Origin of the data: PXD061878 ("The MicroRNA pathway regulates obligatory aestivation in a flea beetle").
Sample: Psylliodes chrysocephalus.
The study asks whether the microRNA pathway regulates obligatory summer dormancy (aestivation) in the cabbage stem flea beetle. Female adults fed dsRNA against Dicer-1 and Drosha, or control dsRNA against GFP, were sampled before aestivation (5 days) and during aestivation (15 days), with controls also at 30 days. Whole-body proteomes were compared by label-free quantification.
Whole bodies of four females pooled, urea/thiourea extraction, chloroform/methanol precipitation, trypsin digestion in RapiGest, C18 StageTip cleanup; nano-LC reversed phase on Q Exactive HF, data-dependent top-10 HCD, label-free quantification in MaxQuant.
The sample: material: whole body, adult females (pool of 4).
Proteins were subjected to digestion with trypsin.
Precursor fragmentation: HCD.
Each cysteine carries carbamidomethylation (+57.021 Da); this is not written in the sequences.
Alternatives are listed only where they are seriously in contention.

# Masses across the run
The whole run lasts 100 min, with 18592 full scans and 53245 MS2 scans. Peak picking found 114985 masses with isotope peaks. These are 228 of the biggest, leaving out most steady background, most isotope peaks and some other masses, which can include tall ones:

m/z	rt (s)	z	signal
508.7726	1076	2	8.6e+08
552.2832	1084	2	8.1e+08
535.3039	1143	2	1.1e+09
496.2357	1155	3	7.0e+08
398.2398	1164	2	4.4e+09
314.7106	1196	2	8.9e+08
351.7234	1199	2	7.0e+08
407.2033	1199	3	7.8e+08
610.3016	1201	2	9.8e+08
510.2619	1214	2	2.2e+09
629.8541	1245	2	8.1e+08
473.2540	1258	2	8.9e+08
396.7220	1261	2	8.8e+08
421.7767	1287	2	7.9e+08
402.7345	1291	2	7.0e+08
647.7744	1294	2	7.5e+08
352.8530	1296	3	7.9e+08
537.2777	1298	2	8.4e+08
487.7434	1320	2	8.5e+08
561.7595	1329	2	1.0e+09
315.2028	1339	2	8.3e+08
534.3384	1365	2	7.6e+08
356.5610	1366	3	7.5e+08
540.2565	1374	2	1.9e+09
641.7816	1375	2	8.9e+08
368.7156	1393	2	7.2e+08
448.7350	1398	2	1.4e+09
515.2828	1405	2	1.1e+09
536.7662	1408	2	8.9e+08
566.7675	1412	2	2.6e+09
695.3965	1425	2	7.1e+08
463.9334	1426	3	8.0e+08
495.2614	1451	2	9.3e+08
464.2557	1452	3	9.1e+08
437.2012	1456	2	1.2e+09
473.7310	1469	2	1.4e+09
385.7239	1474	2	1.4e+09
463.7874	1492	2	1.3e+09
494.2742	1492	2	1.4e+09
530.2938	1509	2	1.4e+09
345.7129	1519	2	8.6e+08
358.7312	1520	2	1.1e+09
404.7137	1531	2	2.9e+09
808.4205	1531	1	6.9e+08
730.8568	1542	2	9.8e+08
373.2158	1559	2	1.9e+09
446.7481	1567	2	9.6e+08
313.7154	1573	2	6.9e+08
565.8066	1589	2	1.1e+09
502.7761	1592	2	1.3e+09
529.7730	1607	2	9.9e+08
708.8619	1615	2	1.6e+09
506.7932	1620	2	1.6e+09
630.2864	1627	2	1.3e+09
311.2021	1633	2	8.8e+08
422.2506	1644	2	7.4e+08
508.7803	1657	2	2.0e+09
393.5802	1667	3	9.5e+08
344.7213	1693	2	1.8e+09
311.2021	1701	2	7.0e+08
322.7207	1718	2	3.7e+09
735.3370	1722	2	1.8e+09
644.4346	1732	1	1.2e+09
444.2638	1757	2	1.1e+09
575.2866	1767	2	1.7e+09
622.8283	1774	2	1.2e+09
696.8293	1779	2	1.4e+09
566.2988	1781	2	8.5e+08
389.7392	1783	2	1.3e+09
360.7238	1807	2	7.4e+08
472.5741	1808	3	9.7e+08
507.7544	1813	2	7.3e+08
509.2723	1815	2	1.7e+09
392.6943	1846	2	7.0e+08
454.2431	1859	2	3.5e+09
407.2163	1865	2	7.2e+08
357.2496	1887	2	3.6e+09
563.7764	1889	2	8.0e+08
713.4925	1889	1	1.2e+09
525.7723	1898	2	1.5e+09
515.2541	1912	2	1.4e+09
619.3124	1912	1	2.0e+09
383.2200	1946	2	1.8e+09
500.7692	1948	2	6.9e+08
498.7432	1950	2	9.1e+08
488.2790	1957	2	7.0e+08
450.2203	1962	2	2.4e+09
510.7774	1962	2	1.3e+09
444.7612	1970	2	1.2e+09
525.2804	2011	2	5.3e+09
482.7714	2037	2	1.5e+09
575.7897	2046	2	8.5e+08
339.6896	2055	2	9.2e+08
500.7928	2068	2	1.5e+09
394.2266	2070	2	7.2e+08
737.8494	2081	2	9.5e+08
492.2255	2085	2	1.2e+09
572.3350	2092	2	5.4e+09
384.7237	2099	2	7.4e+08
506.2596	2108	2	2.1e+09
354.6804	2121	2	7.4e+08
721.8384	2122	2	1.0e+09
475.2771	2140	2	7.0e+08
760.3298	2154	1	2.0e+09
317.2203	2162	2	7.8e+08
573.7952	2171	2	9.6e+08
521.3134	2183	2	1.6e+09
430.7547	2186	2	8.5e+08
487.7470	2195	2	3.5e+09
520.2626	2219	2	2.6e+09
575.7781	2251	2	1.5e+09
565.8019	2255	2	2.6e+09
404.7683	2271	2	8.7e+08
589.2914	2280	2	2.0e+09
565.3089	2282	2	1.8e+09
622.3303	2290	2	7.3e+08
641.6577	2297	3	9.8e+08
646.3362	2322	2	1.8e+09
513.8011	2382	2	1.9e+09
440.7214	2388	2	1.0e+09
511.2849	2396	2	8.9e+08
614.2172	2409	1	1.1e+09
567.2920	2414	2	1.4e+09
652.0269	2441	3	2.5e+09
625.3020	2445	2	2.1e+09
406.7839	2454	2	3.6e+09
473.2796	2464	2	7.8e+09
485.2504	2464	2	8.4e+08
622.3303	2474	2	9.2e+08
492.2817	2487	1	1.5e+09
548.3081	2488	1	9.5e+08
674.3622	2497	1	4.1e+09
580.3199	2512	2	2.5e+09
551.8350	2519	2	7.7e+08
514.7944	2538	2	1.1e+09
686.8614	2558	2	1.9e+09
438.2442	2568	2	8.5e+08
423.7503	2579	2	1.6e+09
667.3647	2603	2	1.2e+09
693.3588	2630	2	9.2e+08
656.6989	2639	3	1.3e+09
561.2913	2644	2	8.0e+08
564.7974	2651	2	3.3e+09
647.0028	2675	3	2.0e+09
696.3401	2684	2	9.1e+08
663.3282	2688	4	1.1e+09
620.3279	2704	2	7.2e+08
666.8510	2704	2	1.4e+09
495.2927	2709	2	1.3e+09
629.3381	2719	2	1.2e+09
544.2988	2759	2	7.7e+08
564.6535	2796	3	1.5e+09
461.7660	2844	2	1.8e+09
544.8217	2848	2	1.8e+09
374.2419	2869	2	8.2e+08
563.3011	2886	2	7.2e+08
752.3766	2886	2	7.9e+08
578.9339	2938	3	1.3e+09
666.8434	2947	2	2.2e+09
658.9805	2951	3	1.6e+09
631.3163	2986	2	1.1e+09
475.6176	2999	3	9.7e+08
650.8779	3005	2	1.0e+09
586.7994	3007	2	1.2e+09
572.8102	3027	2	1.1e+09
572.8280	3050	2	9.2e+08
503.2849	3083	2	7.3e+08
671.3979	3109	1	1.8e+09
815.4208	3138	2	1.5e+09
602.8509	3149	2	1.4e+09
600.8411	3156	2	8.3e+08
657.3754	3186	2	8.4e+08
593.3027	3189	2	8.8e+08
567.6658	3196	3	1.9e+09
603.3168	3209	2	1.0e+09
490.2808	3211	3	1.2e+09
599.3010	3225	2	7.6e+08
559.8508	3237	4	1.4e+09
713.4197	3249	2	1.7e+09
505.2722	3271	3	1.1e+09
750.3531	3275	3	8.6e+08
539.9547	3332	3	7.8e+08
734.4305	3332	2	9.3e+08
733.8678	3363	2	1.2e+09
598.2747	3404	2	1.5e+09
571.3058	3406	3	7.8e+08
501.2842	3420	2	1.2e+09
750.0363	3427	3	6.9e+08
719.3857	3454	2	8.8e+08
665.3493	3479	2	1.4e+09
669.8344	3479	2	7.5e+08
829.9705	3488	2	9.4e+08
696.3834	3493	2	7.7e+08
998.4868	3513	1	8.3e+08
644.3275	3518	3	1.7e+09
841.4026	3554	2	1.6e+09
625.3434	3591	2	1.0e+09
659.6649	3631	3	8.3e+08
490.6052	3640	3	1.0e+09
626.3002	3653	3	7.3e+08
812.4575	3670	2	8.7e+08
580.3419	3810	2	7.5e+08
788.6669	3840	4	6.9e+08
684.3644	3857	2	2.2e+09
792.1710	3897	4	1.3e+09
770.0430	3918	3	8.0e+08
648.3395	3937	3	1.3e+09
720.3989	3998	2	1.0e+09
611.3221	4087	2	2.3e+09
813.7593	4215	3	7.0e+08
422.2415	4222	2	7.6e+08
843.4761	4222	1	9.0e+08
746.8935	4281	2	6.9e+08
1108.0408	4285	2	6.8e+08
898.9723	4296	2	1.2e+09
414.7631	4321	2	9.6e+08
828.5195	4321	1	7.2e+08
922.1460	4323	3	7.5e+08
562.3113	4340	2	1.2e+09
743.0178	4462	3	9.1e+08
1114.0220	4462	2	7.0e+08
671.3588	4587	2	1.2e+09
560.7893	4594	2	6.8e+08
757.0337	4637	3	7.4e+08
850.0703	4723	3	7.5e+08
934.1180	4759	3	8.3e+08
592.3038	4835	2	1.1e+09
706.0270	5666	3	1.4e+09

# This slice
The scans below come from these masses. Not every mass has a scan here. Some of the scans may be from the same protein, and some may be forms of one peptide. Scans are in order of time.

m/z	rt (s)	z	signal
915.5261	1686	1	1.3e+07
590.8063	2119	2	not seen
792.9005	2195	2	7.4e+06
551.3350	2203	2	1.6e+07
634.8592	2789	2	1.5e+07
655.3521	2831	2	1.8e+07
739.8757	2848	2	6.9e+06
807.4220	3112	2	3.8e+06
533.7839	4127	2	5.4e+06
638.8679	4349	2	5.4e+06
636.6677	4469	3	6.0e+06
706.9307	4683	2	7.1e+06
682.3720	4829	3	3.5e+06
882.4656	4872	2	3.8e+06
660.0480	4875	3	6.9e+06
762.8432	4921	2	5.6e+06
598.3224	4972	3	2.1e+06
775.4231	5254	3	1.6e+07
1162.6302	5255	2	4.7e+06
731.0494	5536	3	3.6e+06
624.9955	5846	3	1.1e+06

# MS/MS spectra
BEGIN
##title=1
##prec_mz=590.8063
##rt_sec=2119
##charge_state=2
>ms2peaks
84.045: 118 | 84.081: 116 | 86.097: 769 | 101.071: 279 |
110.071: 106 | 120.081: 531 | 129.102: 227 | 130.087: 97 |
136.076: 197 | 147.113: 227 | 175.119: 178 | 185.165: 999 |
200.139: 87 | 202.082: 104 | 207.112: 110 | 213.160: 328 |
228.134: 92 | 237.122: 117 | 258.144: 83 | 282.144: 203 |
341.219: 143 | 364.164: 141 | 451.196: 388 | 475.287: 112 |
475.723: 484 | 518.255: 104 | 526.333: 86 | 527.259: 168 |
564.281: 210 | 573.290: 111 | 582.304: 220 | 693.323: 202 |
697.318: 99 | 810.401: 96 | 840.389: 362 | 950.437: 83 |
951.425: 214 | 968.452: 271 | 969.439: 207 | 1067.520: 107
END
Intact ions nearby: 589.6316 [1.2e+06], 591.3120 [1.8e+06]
Ion assignments:
84.045  imm E-H2O
84.081  imm K-NH3
86.097  imm L/I
101.071  imm Q
120.081  imm F
129.102  y_1-H2O
130.087  y_1-NH3
147.113  y_1
185.165  a_2
200.139  internal-VQ-CO
213.160  b_2
228.134  internal-VQ
258.144  internal-ISG
341.219  b_3
364.164  y_3
451.196  y_4
475.723  y_8-H2O^2+
564.281  y_5
693.323  y_6
840.389  y_7
950.437  y_8-H2O
951.425  y_8-NH3
968.452  y_8
1067.520  y_9
Proposed sequence: LVQFEISGCK (very high)

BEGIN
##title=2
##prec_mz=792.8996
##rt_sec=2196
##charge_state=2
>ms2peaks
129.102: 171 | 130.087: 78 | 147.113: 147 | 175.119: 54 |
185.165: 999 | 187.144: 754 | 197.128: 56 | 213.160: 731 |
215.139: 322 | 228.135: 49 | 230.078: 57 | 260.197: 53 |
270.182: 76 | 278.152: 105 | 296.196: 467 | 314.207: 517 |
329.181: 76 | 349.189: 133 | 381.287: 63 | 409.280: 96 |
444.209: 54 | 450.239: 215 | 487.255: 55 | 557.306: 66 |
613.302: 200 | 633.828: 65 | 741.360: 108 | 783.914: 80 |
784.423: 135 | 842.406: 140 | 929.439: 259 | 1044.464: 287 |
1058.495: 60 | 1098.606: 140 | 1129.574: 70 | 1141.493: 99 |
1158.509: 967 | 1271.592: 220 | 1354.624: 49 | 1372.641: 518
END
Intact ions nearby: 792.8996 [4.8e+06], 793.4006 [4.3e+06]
Ion assignments:
129.102  y_1-H2O
130.087  y_1-NH3
147.113  y_1
185.165  a_2
187.144  internal-IT-CO
197.128  internal-IT-H2O
213.160  b_2
215.139  internal-IT
228.135  internal-IN
230.078  internal-ND
278.152  y_2
296.196  b_3-H2O
314.207  b_3
329.181  internal-TIN
349.189  y_3
409.280  b_4-H2O
444.209  internal-TIND
450.239  y_4
613.302  y_5
741.360  y_6
842.406  y_7
929.439  y_8
1044.464  y_9
1158.509  y_10
1271.592  y_11
1354.624  y_12-H2O
1372.641  y_12
Proposed sequence: VITINDSTQYTAMK (very high)

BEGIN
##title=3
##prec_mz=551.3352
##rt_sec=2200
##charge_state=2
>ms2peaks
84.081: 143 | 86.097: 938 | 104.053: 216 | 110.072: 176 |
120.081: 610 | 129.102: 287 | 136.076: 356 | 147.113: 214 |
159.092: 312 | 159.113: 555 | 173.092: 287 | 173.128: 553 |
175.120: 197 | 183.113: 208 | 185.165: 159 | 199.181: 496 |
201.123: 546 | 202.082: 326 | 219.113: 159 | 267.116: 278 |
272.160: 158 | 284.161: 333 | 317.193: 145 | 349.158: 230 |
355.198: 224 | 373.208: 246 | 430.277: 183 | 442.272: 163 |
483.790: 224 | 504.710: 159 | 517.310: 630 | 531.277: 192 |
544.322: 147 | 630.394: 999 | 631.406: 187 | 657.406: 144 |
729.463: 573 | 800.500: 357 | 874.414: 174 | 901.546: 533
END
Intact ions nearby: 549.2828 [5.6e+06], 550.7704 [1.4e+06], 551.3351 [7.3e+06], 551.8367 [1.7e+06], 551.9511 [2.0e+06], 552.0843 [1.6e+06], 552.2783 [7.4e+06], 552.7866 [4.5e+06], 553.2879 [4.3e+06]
Ion assignments:
86.097  imm L/I
173.092  internal-TA
173.128  a_2
175.120  y_1
183.113  b_2-H2O
201.123  b_2
272.160  internal-TAV
284.161  b_3-H2O
317.193  y_3
355.198  b_4-H2O
373.208  b_4
430.277  y_4
442.272  y_9-H2O^2+
517.310  y_5
630.394  y_6
729.463  y_7
800.500  y_8
901.546  y_9
Proposed sequence: VTTAVLSIAAR (very high)

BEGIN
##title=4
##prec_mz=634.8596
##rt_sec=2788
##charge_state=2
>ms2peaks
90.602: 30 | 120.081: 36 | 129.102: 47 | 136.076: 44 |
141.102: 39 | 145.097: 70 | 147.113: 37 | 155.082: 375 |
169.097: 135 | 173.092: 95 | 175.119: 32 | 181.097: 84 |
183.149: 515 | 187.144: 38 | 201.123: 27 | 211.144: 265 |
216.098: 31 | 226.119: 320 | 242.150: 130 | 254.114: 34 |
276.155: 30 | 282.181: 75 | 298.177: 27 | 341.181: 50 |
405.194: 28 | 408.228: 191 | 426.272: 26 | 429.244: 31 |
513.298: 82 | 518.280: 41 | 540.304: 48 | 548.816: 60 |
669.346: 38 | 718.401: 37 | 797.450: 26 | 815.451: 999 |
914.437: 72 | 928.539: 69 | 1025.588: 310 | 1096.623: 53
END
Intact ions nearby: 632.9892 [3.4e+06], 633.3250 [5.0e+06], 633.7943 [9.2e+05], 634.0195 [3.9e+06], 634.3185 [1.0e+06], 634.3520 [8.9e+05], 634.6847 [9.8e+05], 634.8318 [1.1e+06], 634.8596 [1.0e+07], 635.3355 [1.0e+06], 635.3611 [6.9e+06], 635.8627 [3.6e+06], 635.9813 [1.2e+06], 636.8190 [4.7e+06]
Ion assignments:
129.102  y_1-H2O
141.102  internal-AP-CO
145.097  a_2
147.113  y_1
155.082  b_2-H2O
169.097  internal-AP
173.092  b_2
183.149  internal-PI-CO
201.123  internal-SL
211.144  internal-PI
226.119  b_3-H2O
276.155  y_2
282.181  internal-API
298.177  internal-IPS
341.181  b_4
405.194  y_3
408.228  y_7^2+
513.298  y_9^2+
518.280  y_4
540.304  y_10-NH3^2+
548.816  y_10^2+
669.346  internal-PSLLEE
718.401  y_6
815.451  y_7
928.539  y_8
1025.588  y_9
1096.623  y_10
Proposed sequence: ATAPIPSLLEEK (very high)

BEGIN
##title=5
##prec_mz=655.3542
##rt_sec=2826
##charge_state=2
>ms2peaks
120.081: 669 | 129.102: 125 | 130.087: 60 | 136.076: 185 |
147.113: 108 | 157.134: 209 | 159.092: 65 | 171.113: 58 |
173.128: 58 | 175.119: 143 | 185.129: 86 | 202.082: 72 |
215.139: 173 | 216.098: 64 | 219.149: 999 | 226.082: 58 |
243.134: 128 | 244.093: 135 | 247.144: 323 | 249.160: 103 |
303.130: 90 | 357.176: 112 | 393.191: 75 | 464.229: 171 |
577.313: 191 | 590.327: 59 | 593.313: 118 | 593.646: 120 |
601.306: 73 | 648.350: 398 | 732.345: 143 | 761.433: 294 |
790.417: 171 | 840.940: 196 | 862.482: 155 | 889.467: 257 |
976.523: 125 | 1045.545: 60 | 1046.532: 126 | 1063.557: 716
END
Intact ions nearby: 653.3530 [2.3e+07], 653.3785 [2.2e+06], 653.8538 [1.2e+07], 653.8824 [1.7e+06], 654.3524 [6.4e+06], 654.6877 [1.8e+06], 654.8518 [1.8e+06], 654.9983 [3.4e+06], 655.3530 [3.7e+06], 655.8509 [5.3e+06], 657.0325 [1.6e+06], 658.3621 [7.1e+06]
Ion assignments:
120.081  imm F
157.134  internal-LA-CO
175.119  y_1
185.129  internal-LA
202.082  internal-SN
215.139  internal-TL
216.098  internal-NT
219.149  a_2
247.144  b_2
303.130  internal-SNT
393.191  y_3
464.229  y_4
577.313  y_5
648.350  y_6
761.433  y_7
862.482  y_8
976.523  y_9
1045.545  y_10-H2O
1046.532  y_10-NH3
1063.557  y_10
Proposed sequence: FVSNTLALAMSR (high)

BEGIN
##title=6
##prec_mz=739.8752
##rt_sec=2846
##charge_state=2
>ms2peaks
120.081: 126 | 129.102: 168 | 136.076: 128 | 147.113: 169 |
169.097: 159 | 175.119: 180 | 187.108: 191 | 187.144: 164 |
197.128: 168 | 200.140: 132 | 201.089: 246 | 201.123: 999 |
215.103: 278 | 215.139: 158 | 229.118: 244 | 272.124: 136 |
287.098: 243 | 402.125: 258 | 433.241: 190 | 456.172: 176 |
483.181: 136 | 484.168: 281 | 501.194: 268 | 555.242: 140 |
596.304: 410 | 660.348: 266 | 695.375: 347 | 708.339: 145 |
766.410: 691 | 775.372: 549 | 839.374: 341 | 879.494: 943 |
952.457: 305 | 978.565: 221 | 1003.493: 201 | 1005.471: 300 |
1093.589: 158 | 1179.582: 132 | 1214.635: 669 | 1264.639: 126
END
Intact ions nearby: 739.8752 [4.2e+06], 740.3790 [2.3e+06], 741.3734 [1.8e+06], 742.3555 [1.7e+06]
Ion assignments:
129.102  y_1-H2O
147.113  y_1
201.089  b_2
708.339  y_6
839.374  y_7
952.457  y_8
1179.582  y_10
Proposed sequence: EAVNLLMNCVTSK (high)

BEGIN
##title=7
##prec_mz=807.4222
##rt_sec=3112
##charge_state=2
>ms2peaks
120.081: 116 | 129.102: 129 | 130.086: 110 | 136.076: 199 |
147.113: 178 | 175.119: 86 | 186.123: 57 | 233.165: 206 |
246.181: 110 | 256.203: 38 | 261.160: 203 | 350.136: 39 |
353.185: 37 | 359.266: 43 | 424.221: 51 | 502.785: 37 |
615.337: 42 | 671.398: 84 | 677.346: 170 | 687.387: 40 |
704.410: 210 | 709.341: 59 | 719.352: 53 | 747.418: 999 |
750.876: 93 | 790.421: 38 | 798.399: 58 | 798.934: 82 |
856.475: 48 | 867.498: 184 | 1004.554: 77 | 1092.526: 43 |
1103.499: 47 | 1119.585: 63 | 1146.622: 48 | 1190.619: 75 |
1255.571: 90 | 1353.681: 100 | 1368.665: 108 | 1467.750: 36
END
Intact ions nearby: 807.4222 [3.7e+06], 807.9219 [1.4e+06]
Ion assignments:
120.081  imm F
129.102  y_1-H2O
130.086  y_1-NH3
136.076  imm Y
147.113  y_1
233.165  a_2
261.160  b_2
350.136  internal-YAD
359.266  y_3
424.221  b_3
502.785  y_8^2+
677.346  y_11^2+
750.876  y_12^2+
867.498  y_7
1004.554  y_8
1092.526  b_9
1119.585  y_9
1190.619  y_10
1255.571  b_10
1353.681  y_11
Proposed sequence: IFYADHPFTYVIK (moderate) or IFYADHPFTYIVK (very low)
The order of two neighbouring residues is in doubt.

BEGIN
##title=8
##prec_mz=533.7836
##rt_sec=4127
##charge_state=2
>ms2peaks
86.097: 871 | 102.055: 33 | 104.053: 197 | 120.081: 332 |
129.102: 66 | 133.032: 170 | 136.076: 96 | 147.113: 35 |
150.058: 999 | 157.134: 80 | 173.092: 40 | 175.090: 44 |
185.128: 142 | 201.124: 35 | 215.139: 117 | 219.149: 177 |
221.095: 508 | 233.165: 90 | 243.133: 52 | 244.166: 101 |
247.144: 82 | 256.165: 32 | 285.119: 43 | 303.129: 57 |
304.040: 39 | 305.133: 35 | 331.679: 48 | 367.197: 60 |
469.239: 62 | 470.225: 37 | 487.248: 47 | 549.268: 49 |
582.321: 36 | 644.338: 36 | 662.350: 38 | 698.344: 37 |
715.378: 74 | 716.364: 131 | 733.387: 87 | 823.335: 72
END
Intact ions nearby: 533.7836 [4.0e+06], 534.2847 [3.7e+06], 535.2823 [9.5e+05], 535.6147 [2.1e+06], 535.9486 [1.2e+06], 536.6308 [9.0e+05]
Ion assignments:
86.097  imm L/I
104.053  imm M
120.081  imm F
150.058  y_1
157.134  internal-LA-CO
185.128  internal-LA
215.139  internal-TL
219.149  a_2
221.095  y_2
247.144  b_2
256.165  internal-ALA
285.119  internal-SNT-H2O
303.129  internal-SNT
549.268  b_5
644.338  b_6-H2O
662.350  b_6
715.378  b_7-H2O
716.364  b_7-NH3
733.387  b_7
Proposed sequence: FVSNTLALAM (very high)

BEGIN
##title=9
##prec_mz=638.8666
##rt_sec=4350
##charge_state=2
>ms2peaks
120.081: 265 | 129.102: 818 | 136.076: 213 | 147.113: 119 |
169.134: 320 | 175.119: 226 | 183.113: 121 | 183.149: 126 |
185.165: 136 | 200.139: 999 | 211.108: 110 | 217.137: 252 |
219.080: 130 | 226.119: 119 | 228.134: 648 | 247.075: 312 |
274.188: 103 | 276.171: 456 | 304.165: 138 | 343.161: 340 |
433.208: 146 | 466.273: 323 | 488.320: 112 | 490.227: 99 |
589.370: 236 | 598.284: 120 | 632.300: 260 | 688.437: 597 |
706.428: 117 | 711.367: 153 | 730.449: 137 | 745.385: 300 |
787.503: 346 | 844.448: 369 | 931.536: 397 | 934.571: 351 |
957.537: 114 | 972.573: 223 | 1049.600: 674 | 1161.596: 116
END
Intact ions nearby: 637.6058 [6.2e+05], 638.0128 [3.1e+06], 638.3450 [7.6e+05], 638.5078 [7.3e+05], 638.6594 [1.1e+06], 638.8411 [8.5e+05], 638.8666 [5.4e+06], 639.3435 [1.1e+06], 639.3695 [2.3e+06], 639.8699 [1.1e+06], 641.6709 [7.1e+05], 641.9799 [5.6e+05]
Ion assignments:
120.081  imm F
175.119  y_1
200.139  a_2
211.108  b_2-NH3
228.134  b_2
343.161  b_3
488.320  y_4
490.227  b_4
589.370  y_5
688.437  y_6
787.503  y_7
934.571  y_8
1049.600  y_9
Proposed sequence: NLDFVVTSLIR (very high)

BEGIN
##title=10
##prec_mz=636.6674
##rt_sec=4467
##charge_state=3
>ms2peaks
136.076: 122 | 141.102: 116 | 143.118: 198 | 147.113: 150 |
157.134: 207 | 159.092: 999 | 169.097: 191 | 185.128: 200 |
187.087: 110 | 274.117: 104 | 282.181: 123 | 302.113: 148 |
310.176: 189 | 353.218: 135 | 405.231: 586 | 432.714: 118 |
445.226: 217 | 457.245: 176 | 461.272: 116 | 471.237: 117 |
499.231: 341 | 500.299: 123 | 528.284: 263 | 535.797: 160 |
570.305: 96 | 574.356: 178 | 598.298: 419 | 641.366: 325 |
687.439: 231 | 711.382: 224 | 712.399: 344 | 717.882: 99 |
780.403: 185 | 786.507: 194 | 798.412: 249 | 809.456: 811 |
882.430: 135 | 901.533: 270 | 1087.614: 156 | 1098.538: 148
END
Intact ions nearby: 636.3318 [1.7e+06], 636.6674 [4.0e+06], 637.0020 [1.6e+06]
Ion assignments:
136.076  imm Y
141.102  internal-PA-CO
147.113  y_1
157.134  internal-AI-CO
159.092  imm W
169.097  internal-PA
185.128  internal-AI
274.117  internal-SW
282.181  internal-PAI
310.176  y_2
353.218  internal-PAIA
405.231  y_7^2+
457.245  y_3
471.237  a_4
499.231  b_4
528.284  y_4
570.305  a_5
598.298  b_5
641.366  y_5
711.382  b_6
712.399  y_6
780.403  b_7-H2O
798.412  b_7
809.456  y_7
1098.538  b_9
Proposed sequence: VDFHVLSWNPAIAFYK with an M+1 precursor (very high)

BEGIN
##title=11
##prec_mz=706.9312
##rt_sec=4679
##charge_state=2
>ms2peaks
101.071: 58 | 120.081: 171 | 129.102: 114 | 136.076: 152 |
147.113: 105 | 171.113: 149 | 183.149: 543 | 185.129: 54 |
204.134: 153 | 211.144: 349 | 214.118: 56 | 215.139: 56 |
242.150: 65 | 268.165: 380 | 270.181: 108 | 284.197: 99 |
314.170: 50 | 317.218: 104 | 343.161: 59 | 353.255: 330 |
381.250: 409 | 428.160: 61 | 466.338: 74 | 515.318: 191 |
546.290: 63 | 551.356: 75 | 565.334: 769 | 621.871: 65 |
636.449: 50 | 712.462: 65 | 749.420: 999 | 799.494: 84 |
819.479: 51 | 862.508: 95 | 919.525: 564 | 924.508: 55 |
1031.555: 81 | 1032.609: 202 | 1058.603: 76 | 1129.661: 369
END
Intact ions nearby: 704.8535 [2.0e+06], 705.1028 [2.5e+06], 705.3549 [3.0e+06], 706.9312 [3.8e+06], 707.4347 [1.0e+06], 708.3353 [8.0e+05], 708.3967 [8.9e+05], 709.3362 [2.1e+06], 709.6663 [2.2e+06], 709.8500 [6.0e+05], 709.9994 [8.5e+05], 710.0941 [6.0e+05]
Ion assignments:
120.081  imm F
129.102  y_1-H2O
147.113  y_1
171.113  b_2
183.149  internal-LP-CO
204.134  y_2
211.144  internal-LP
268.165  internal-GLP
284.197  b_3
317.218  y_3
353.255  a_4
381.250  b_4
546.290  internal-PSTFL
551.356  b_6
565.334  y_5
621.871  y_12^2+
749.420  y_7
862.508  y_8
919.525  y_9
1032.609  y_10
1129.661  y_11
Proposed sequence: LGLPLGLPSTFLGK (very high)

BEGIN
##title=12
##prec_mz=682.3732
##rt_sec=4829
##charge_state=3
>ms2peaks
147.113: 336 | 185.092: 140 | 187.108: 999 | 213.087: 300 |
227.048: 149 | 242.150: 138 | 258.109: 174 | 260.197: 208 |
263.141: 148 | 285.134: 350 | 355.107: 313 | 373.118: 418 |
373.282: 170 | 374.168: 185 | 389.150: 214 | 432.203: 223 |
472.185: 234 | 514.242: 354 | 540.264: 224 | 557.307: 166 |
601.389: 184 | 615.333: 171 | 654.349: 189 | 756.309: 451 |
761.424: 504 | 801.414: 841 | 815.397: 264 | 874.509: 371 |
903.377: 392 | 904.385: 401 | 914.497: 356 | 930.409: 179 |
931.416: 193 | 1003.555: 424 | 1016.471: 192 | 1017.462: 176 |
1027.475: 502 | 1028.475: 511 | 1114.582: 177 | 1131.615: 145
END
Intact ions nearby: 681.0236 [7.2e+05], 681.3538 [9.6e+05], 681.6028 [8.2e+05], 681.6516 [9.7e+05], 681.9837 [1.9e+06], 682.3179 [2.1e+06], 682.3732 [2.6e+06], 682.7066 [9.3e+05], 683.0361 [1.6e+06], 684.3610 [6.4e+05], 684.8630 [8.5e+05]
Ion assignments:
147.113  y_1
260.197  y_2
373.282  y_3
389.150  internal-LCD
557.307  y_9-H2O^2+
601.389  y_5
654.349  b_6
761.424  y_6
801.414  b_7
874.509  y_7
914.497  b_8
1003.555  y_8
1114.582  y_9-NH3
1131.615  y_9
Proposed sequence: ADLKPEFIQELCDIILK (very high)

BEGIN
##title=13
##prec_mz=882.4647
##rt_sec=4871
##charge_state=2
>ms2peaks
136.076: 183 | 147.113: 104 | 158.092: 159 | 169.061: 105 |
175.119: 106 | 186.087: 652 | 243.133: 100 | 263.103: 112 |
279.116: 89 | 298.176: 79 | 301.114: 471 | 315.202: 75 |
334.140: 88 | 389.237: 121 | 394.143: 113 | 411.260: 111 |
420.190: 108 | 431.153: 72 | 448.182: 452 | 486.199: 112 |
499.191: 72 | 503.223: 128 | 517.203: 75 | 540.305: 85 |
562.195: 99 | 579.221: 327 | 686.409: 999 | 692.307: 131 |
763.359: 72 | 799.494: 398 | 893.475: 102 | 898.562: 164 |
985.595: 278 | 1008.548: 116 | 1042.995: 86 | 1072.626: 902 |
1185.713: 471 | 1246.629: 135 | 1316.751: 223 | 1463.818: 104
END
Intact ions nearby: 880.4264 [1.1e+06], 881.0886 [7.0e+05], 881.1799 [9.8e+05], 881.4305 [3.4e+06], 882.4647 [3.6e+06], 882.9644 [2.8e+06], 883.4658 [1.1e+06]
Ion assignments:
147.113  y_1
158.092  a_2
169.061  b_2-NH3
186.087  b_2
243.133  internal-LE
263.103  internal-DF
279.116  internal-FM
298.176  internal-LPS
301.114  b_3
334.140  internal-ADF
389.237  y_3
394.143  internal-DFM
411.260  internal-LPSL
420.190  a_4
431.153  b_4-NH3
448.182  b_4
540.305  internal-PSLLE
562.195  b_5-NH3
579.221  b_5
686.409  y_6
692.307  b_6
799.494  y_7
898.562  y_8
985.595  y_9
1072.626  y_10
1185.713  y_11
1316.751  y_12
1463.818  y_13
Proposed sequence: NADFMISSVLPSLLEK (very high)

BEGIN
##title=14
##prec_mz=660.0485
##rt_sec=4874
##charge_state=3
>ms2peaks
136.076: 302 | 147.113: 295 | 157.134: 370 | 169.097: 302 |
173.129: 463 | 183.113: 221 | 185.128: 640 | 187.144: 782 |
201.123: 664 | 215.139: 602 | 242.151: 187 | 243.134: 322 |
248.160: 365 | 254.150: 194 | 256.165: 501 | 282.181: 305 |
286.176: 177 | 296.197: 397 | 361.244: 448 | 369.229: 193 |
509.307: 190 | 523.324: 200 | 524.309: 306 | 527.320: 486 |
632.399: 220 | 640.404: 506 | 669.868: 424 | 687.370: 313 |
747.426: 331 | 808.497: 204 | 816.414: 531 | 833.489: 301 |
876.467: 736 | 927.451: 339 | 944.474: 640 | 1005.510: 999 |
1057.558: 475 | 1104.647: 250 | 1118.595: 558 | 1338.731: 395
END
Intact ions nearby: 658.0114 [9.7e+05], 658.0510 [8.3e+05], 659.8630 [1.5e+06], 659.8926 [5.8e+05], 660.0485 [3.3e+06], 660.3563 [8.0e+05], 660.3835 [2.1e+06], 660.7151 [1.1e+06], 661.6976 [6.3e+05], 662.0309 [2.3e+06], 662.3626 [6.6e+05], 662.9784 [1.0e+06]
Ion assignments:
136.076  imm Y
147.113  y_1
157.134  a_2
169.097  internal-PA
185.128  b_2
187.144  internal-LT-CO
215.139  internal-LT
242.151  internal-LQ
248.160  y_2
256.165  b_3
282.181  internal-ALP
286.176  internal-TAL
361.244  y_3
509.307  b_6-H2O
523.324  internal-PALLQ
524.309  y_4
527.320  b_6
640.404  b_7
669.868  y_11^2+
687.370  y_5
808.497  b_9
816.414  y_6
927.451  y_7-NH3
944.474  y_7
1057.558  y_8
1338.731  y_11
Proposed sequence: LAAVTALPALLQEYYLTK (very high)
Looks chimeric with: VTIEEDGTITIK [z=2] - b_2 201.123, y_6 632.399, y_7 747.426, y_8 876.467, y_9 1005.510, y_10 1118.595

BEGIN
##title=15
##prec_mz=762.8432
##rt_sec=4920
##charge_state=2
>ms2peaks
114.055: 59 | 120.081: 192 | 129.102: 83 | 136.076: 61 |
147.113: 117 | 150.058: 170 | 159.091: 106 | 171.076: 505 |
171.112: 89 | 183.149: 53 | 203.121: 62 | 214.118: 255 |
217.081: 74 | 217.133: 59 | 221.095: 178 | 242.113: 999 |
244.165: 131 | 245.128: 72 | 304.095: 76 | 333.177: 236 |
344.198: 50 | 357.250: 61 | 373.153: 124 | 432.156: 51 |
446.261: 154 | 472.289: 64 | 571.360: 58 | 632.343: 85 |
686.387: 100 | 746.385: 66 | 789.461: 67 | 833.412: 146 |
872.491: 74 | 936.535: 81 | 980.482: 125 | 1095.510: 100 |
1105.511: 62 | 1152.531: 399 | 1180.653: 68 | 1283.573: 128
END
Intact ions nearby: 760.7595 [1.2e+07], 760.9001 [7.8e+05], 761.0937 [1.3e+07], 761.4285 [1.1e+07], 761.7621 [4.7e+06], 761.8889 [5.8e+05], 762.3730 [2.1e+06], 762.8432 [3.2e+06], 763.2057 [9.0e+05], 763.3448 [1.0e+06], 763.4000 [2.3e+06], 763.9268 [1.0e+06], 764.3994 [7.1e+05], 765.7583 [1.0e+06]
Ion assignments:
114.055  b_1
120.081  imm F
129.102  y_1-H2O
147.113  y_1
159.091  imm W
171.076  b_2
171.112  internal-LG
214.118  a_3
242.113  b_3
304.095  internal-MGD
333.177  y_3
373.153  b_4
446.261  y_4
632.343  y_5
746.385  y_6
833.412  y_7
980.482  y_8
1095.510  y_9
1152.531  y_10
1283.573  y_11
Proposed sequence: (ac)-AGAMGDFSNWLGEK (very high)

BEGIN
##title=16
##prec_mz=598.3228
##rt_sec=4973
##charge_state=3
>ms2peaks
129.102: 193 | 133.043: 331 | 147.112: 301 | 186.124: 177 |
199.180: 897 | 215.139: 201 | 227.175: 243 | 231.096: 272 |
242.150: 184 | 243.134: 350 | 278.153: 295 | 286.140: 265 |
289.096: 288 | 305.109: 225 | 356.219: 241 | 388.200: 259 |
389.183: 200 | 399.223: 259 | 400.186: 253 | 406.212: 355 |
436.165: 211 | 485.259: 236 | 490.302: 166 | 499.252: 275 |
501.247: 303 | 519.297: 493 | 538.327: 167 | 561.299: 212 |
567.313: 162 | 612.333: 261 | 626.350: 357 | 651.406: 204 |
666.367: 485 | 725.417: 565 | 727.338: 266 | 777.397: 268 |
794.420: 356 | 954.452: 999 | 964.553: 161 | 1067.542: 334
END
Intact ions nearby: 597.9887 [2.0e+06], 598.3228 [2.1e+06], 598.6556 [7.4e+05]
Ion assignments:
129.102  y_1-H2O
133.043  imm C(cam)
147.112  y_1
199.180  a_2
227.175  b_2
242.150  internal-IQ
278.153  y_2
286.140  internal-IDG
289.096  internal-CQ
388.200  y_3-H2O
389.183  y_3-NH3
399.223  b_4
406.212  y_3
436.165  internal-CQF
501.247  internal-VLCQ
519.297  y_4
626.350  b_6
666.367  y_5
725.417  b_7
777.397  y_6-NH3
794.420  y_6
954.452  y_7
1067.542  y_8
Proposed sequence: LIDGINVLCQFIQMK with an M+1 precursor (very high)

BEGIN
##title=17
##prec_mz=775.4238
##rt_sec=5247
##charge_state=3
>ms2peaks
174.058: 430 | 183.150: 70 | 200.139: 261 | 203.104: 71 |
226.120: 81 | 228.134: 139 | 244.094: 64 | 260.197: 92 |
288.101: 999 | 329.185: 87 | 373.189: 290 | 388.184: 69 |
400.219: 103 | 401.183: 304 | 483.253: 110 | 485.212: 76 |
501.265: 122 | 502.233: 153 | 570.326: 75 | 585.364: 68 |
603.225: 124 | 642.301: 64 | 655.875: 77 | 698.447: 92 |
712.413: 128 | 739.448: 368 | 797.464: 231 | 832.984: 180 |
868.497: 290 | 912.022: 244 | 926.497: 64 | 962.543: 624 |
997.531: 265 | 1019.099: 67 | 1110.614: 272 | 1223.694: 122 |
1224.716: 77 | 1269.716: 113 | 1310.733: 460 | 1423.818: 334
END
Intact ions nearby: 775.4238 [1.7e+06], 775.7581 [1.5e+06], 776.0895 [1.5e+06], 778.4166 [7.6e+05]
Ion assignments:
174.058  b_1
200.139  internal-NI-CO
228.134  internal-NI
260.197  y_2
288.101  b_2
329.185  internal-NIT
373.189  a_3
401.183  b_3
485.212  b_4-NH3
502.233  b_4
642.301  b_6-H2O
655.875  y_11^2+
712.413  y_12^2+
739.448  y_6
797.464  y_14^2+
832.984  y_15^2+
868.497  y_7
912.022  y_17^2+
962.543  y_18^2+
997.531  y_8
1110.614  y_9
1223.694  y_10
1310.733  y_11
1423.818  y_12
Proposed sequence: (ac)-MNITSAAGIISLLEEPRPELK (very high)

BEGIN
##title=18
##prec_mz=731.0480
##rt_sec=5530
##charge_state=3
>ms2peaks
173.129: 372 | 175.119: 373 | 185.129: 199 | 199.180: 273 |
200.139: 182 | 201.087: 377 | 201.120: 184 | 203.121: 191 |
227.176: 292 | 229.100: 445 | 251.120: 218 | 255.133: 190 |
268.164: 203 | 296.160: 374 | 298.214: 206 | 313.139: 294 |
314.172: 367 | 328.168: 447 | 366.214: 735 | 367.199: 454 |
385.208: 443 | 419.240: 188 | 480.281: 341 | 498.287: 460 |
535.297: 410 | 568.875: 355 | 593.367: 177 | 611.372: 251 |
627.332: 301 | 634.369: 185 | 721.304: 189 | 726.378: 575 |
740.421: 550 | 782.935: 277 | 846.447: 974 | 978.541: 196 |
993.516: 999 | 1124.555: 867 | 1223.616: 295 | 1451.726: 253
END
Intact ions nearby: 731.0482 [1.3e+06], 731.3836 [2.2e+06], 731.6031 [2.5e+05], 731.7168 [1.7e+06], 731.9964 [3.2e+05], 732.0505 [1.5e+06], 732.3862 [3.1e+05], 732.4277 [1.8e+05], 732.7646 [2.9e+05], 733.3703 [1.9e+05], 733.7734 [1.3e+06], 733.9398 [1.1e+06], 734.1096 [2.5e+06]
Ion assignments:
175.119  y_1
185.129  internal-AI
199.180  internal-LL-CO
201.087  b_2
227.176  internal-LL
229.100  internal-PM
296.160  b_3-H2O
298.214  internal-IAL
314.172  b_3
328.168  internal-PMV
366.214  y_6^2+
367.199  b_4-H2O
385.208  b_4
480.281  b_5-H2O
498.287  b_5
535.297  y_4
593.367  b_6-H2O
611.372  b_6
634.369  y_5
721.304  internal-PMVMFD
740.421  b_7
846.447  y_7
993.516  y_8
1124.555  y_9
1223.616  y_10
1451.726  y_12
Proposed sequence: EAIALLEPMVMFDPVNFVR (very high)

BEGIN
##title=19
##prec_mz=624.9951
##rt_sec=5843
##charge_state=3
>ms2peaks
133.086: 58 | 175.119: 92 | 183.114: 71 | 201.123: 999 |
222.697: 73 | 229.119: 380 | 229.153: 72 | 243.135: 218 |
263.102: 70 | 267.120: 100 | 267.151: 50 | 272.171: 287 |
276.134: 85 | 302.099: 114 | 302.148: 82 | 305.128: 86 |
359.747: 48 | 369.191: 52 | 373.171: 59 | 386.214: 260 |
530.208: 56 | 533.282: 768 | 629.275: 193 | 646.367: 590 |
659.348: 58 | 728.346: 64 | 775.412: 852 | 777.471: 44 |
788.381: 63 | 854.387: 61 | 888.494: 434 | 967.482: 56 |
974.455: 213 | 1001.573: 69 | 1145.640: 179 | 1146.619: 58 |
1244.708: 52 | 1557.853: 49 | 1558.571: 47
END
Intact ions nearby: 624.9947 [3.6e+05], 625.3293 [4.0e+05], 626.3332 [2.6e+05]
Ion assignments:
175.119  y_1
201.123  a_2
229.119  b_2
243.135  internal-LE
272.171  y_2
302.099  internal-ADD
369.191  y_3-NH3
386.214  y_3
530.208  b_5
533.282  y_4
629.275  b_6
646.367  y_5
728.346  b_7
775.412  y_6
854.387  b_9-H2O
888.494  y_7
967.482  b_10-H2O
1001.573  y_8
1145.640  y_10
1244.708  y_11
Proposed sequence: DLADDVVGSILELFNPR (very high)

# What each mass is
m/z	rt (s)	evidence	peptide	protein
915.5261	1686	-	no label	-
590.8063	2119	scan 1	LVQFEISGCK	Tubulin-specific chaperone D (A0A9P0CS42)
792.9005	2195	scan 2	VITINDSTQYTAMK	26S proteasome non-ATPase regulatory subunit 1 (A0A9P0D726)
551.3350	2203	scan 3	VTTAVLSIAAR	26S proteasome non-ATPase regulatory subunit 1 (A0A9P0D726)
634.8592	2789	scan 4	ATAPIPSLLEEK	26S proteasome non-ATPase regulatory subunit 1 (A0A9P0D726)
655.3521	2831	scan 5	FVSNTLALAMSR	proteasome endopeptidase complex (A0A9P0CIE5)
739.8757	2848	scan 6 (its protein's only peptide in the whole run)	EAVNLLMNCVTSK	SH3 domain-containing protein (A0A9P0G8B5) (rests on one peptide)
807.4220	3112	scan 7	IFYADHPFTYVIK (uncertain)	-
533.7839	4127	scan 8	FVSNTLALAM	proteasome endopeptidase complex (A0A9P0CIE5)
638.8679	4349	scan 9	NLDFVVTSLIR	Tubulin-specific chaperone D (A0A9P0CS42)
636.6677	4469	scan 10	VDFHVLSWNPAIAFYK with an M+1 precursor	N-acetyltransferase domain-containing protein (A0A9P0GGN0)
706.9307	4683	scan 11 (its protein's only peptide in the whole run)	LGLPLGLPSTFLGK	Arrestin C-terminal-like domain-containing protein (A0A9P0GBM5) (rests on one peptide)
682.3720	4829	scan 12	ADLKPEFIQELCDIILK	Tubulin-specific chaperone D (A0A9P0CS42)
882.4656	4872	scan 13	NADFMISSVLPSLLEK	Tubulin-specific chaperone D (A0A9P0CS42)
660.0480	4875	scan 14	LAAVTALPALLQEYYLTK	Tubulin-specific chaperone D (A0A9P0CS42)
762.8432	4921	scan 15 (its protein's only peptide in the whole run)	(ac)-AGAMGDFSNWLGEK	Coiled-coil domain-containing protein 43 (A0A9P0D8D6) (rests on one peptide)
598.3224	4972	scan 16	LIDGINVLCQFIQMK with an M+1 precursor	Tubulin-specific chaperone D (A0A9P0CS42)
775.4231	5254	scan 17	(ac)-MNITSAAGIISLLEEPRPELK	26S proteasome non-ATPase regulatory subunit 1 (A0A9P0D726)
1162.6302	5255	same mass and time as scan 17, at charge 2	(ac)-MNITSAAGIISLLEEPRPELK	26S proteasome non-ATPase regulatory subunit 1 (A0A9P0D726)
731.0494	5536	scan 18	EAIALLEPMVMFDPVNFVR	26S proteasome non-ATPase regulatory subunit 1 (A0A9P0D726)
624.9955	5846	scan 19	DLADDVVGSILELFNPR	Tubulin-specific chaperone D (A0A9P0CS42)

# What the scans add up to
- Scans 1, 9, 12, 13, 14, 16 and 19: 7 peptides of Tubulin-specific chaperone D (PSYICH_LOCUS5068, A0A9P0CS42). These scans cover residues 387-403, 587-602, 708-725, 767-777, 984-1000, 1046-1055 and 1060-1074 of its 1164 residues.
- Scans 2, 3, 4, 17 and 18: 5 peptides of 26S proteasome non-ATPase regulatory subunit 1 (PSYICH_LOCUS12569, A0A9P0D726). These scans cover residues 1-21, 272-283, 679-697, 841-851 and 945-958 of its 1006 residues.
- Scans 5 and 8: 2 peptides of proteasome endopeptidase complex (PSYICH_LOCUS2447, A0A9P0CIE5). These scans cover residues 180-191 of its 225 residues.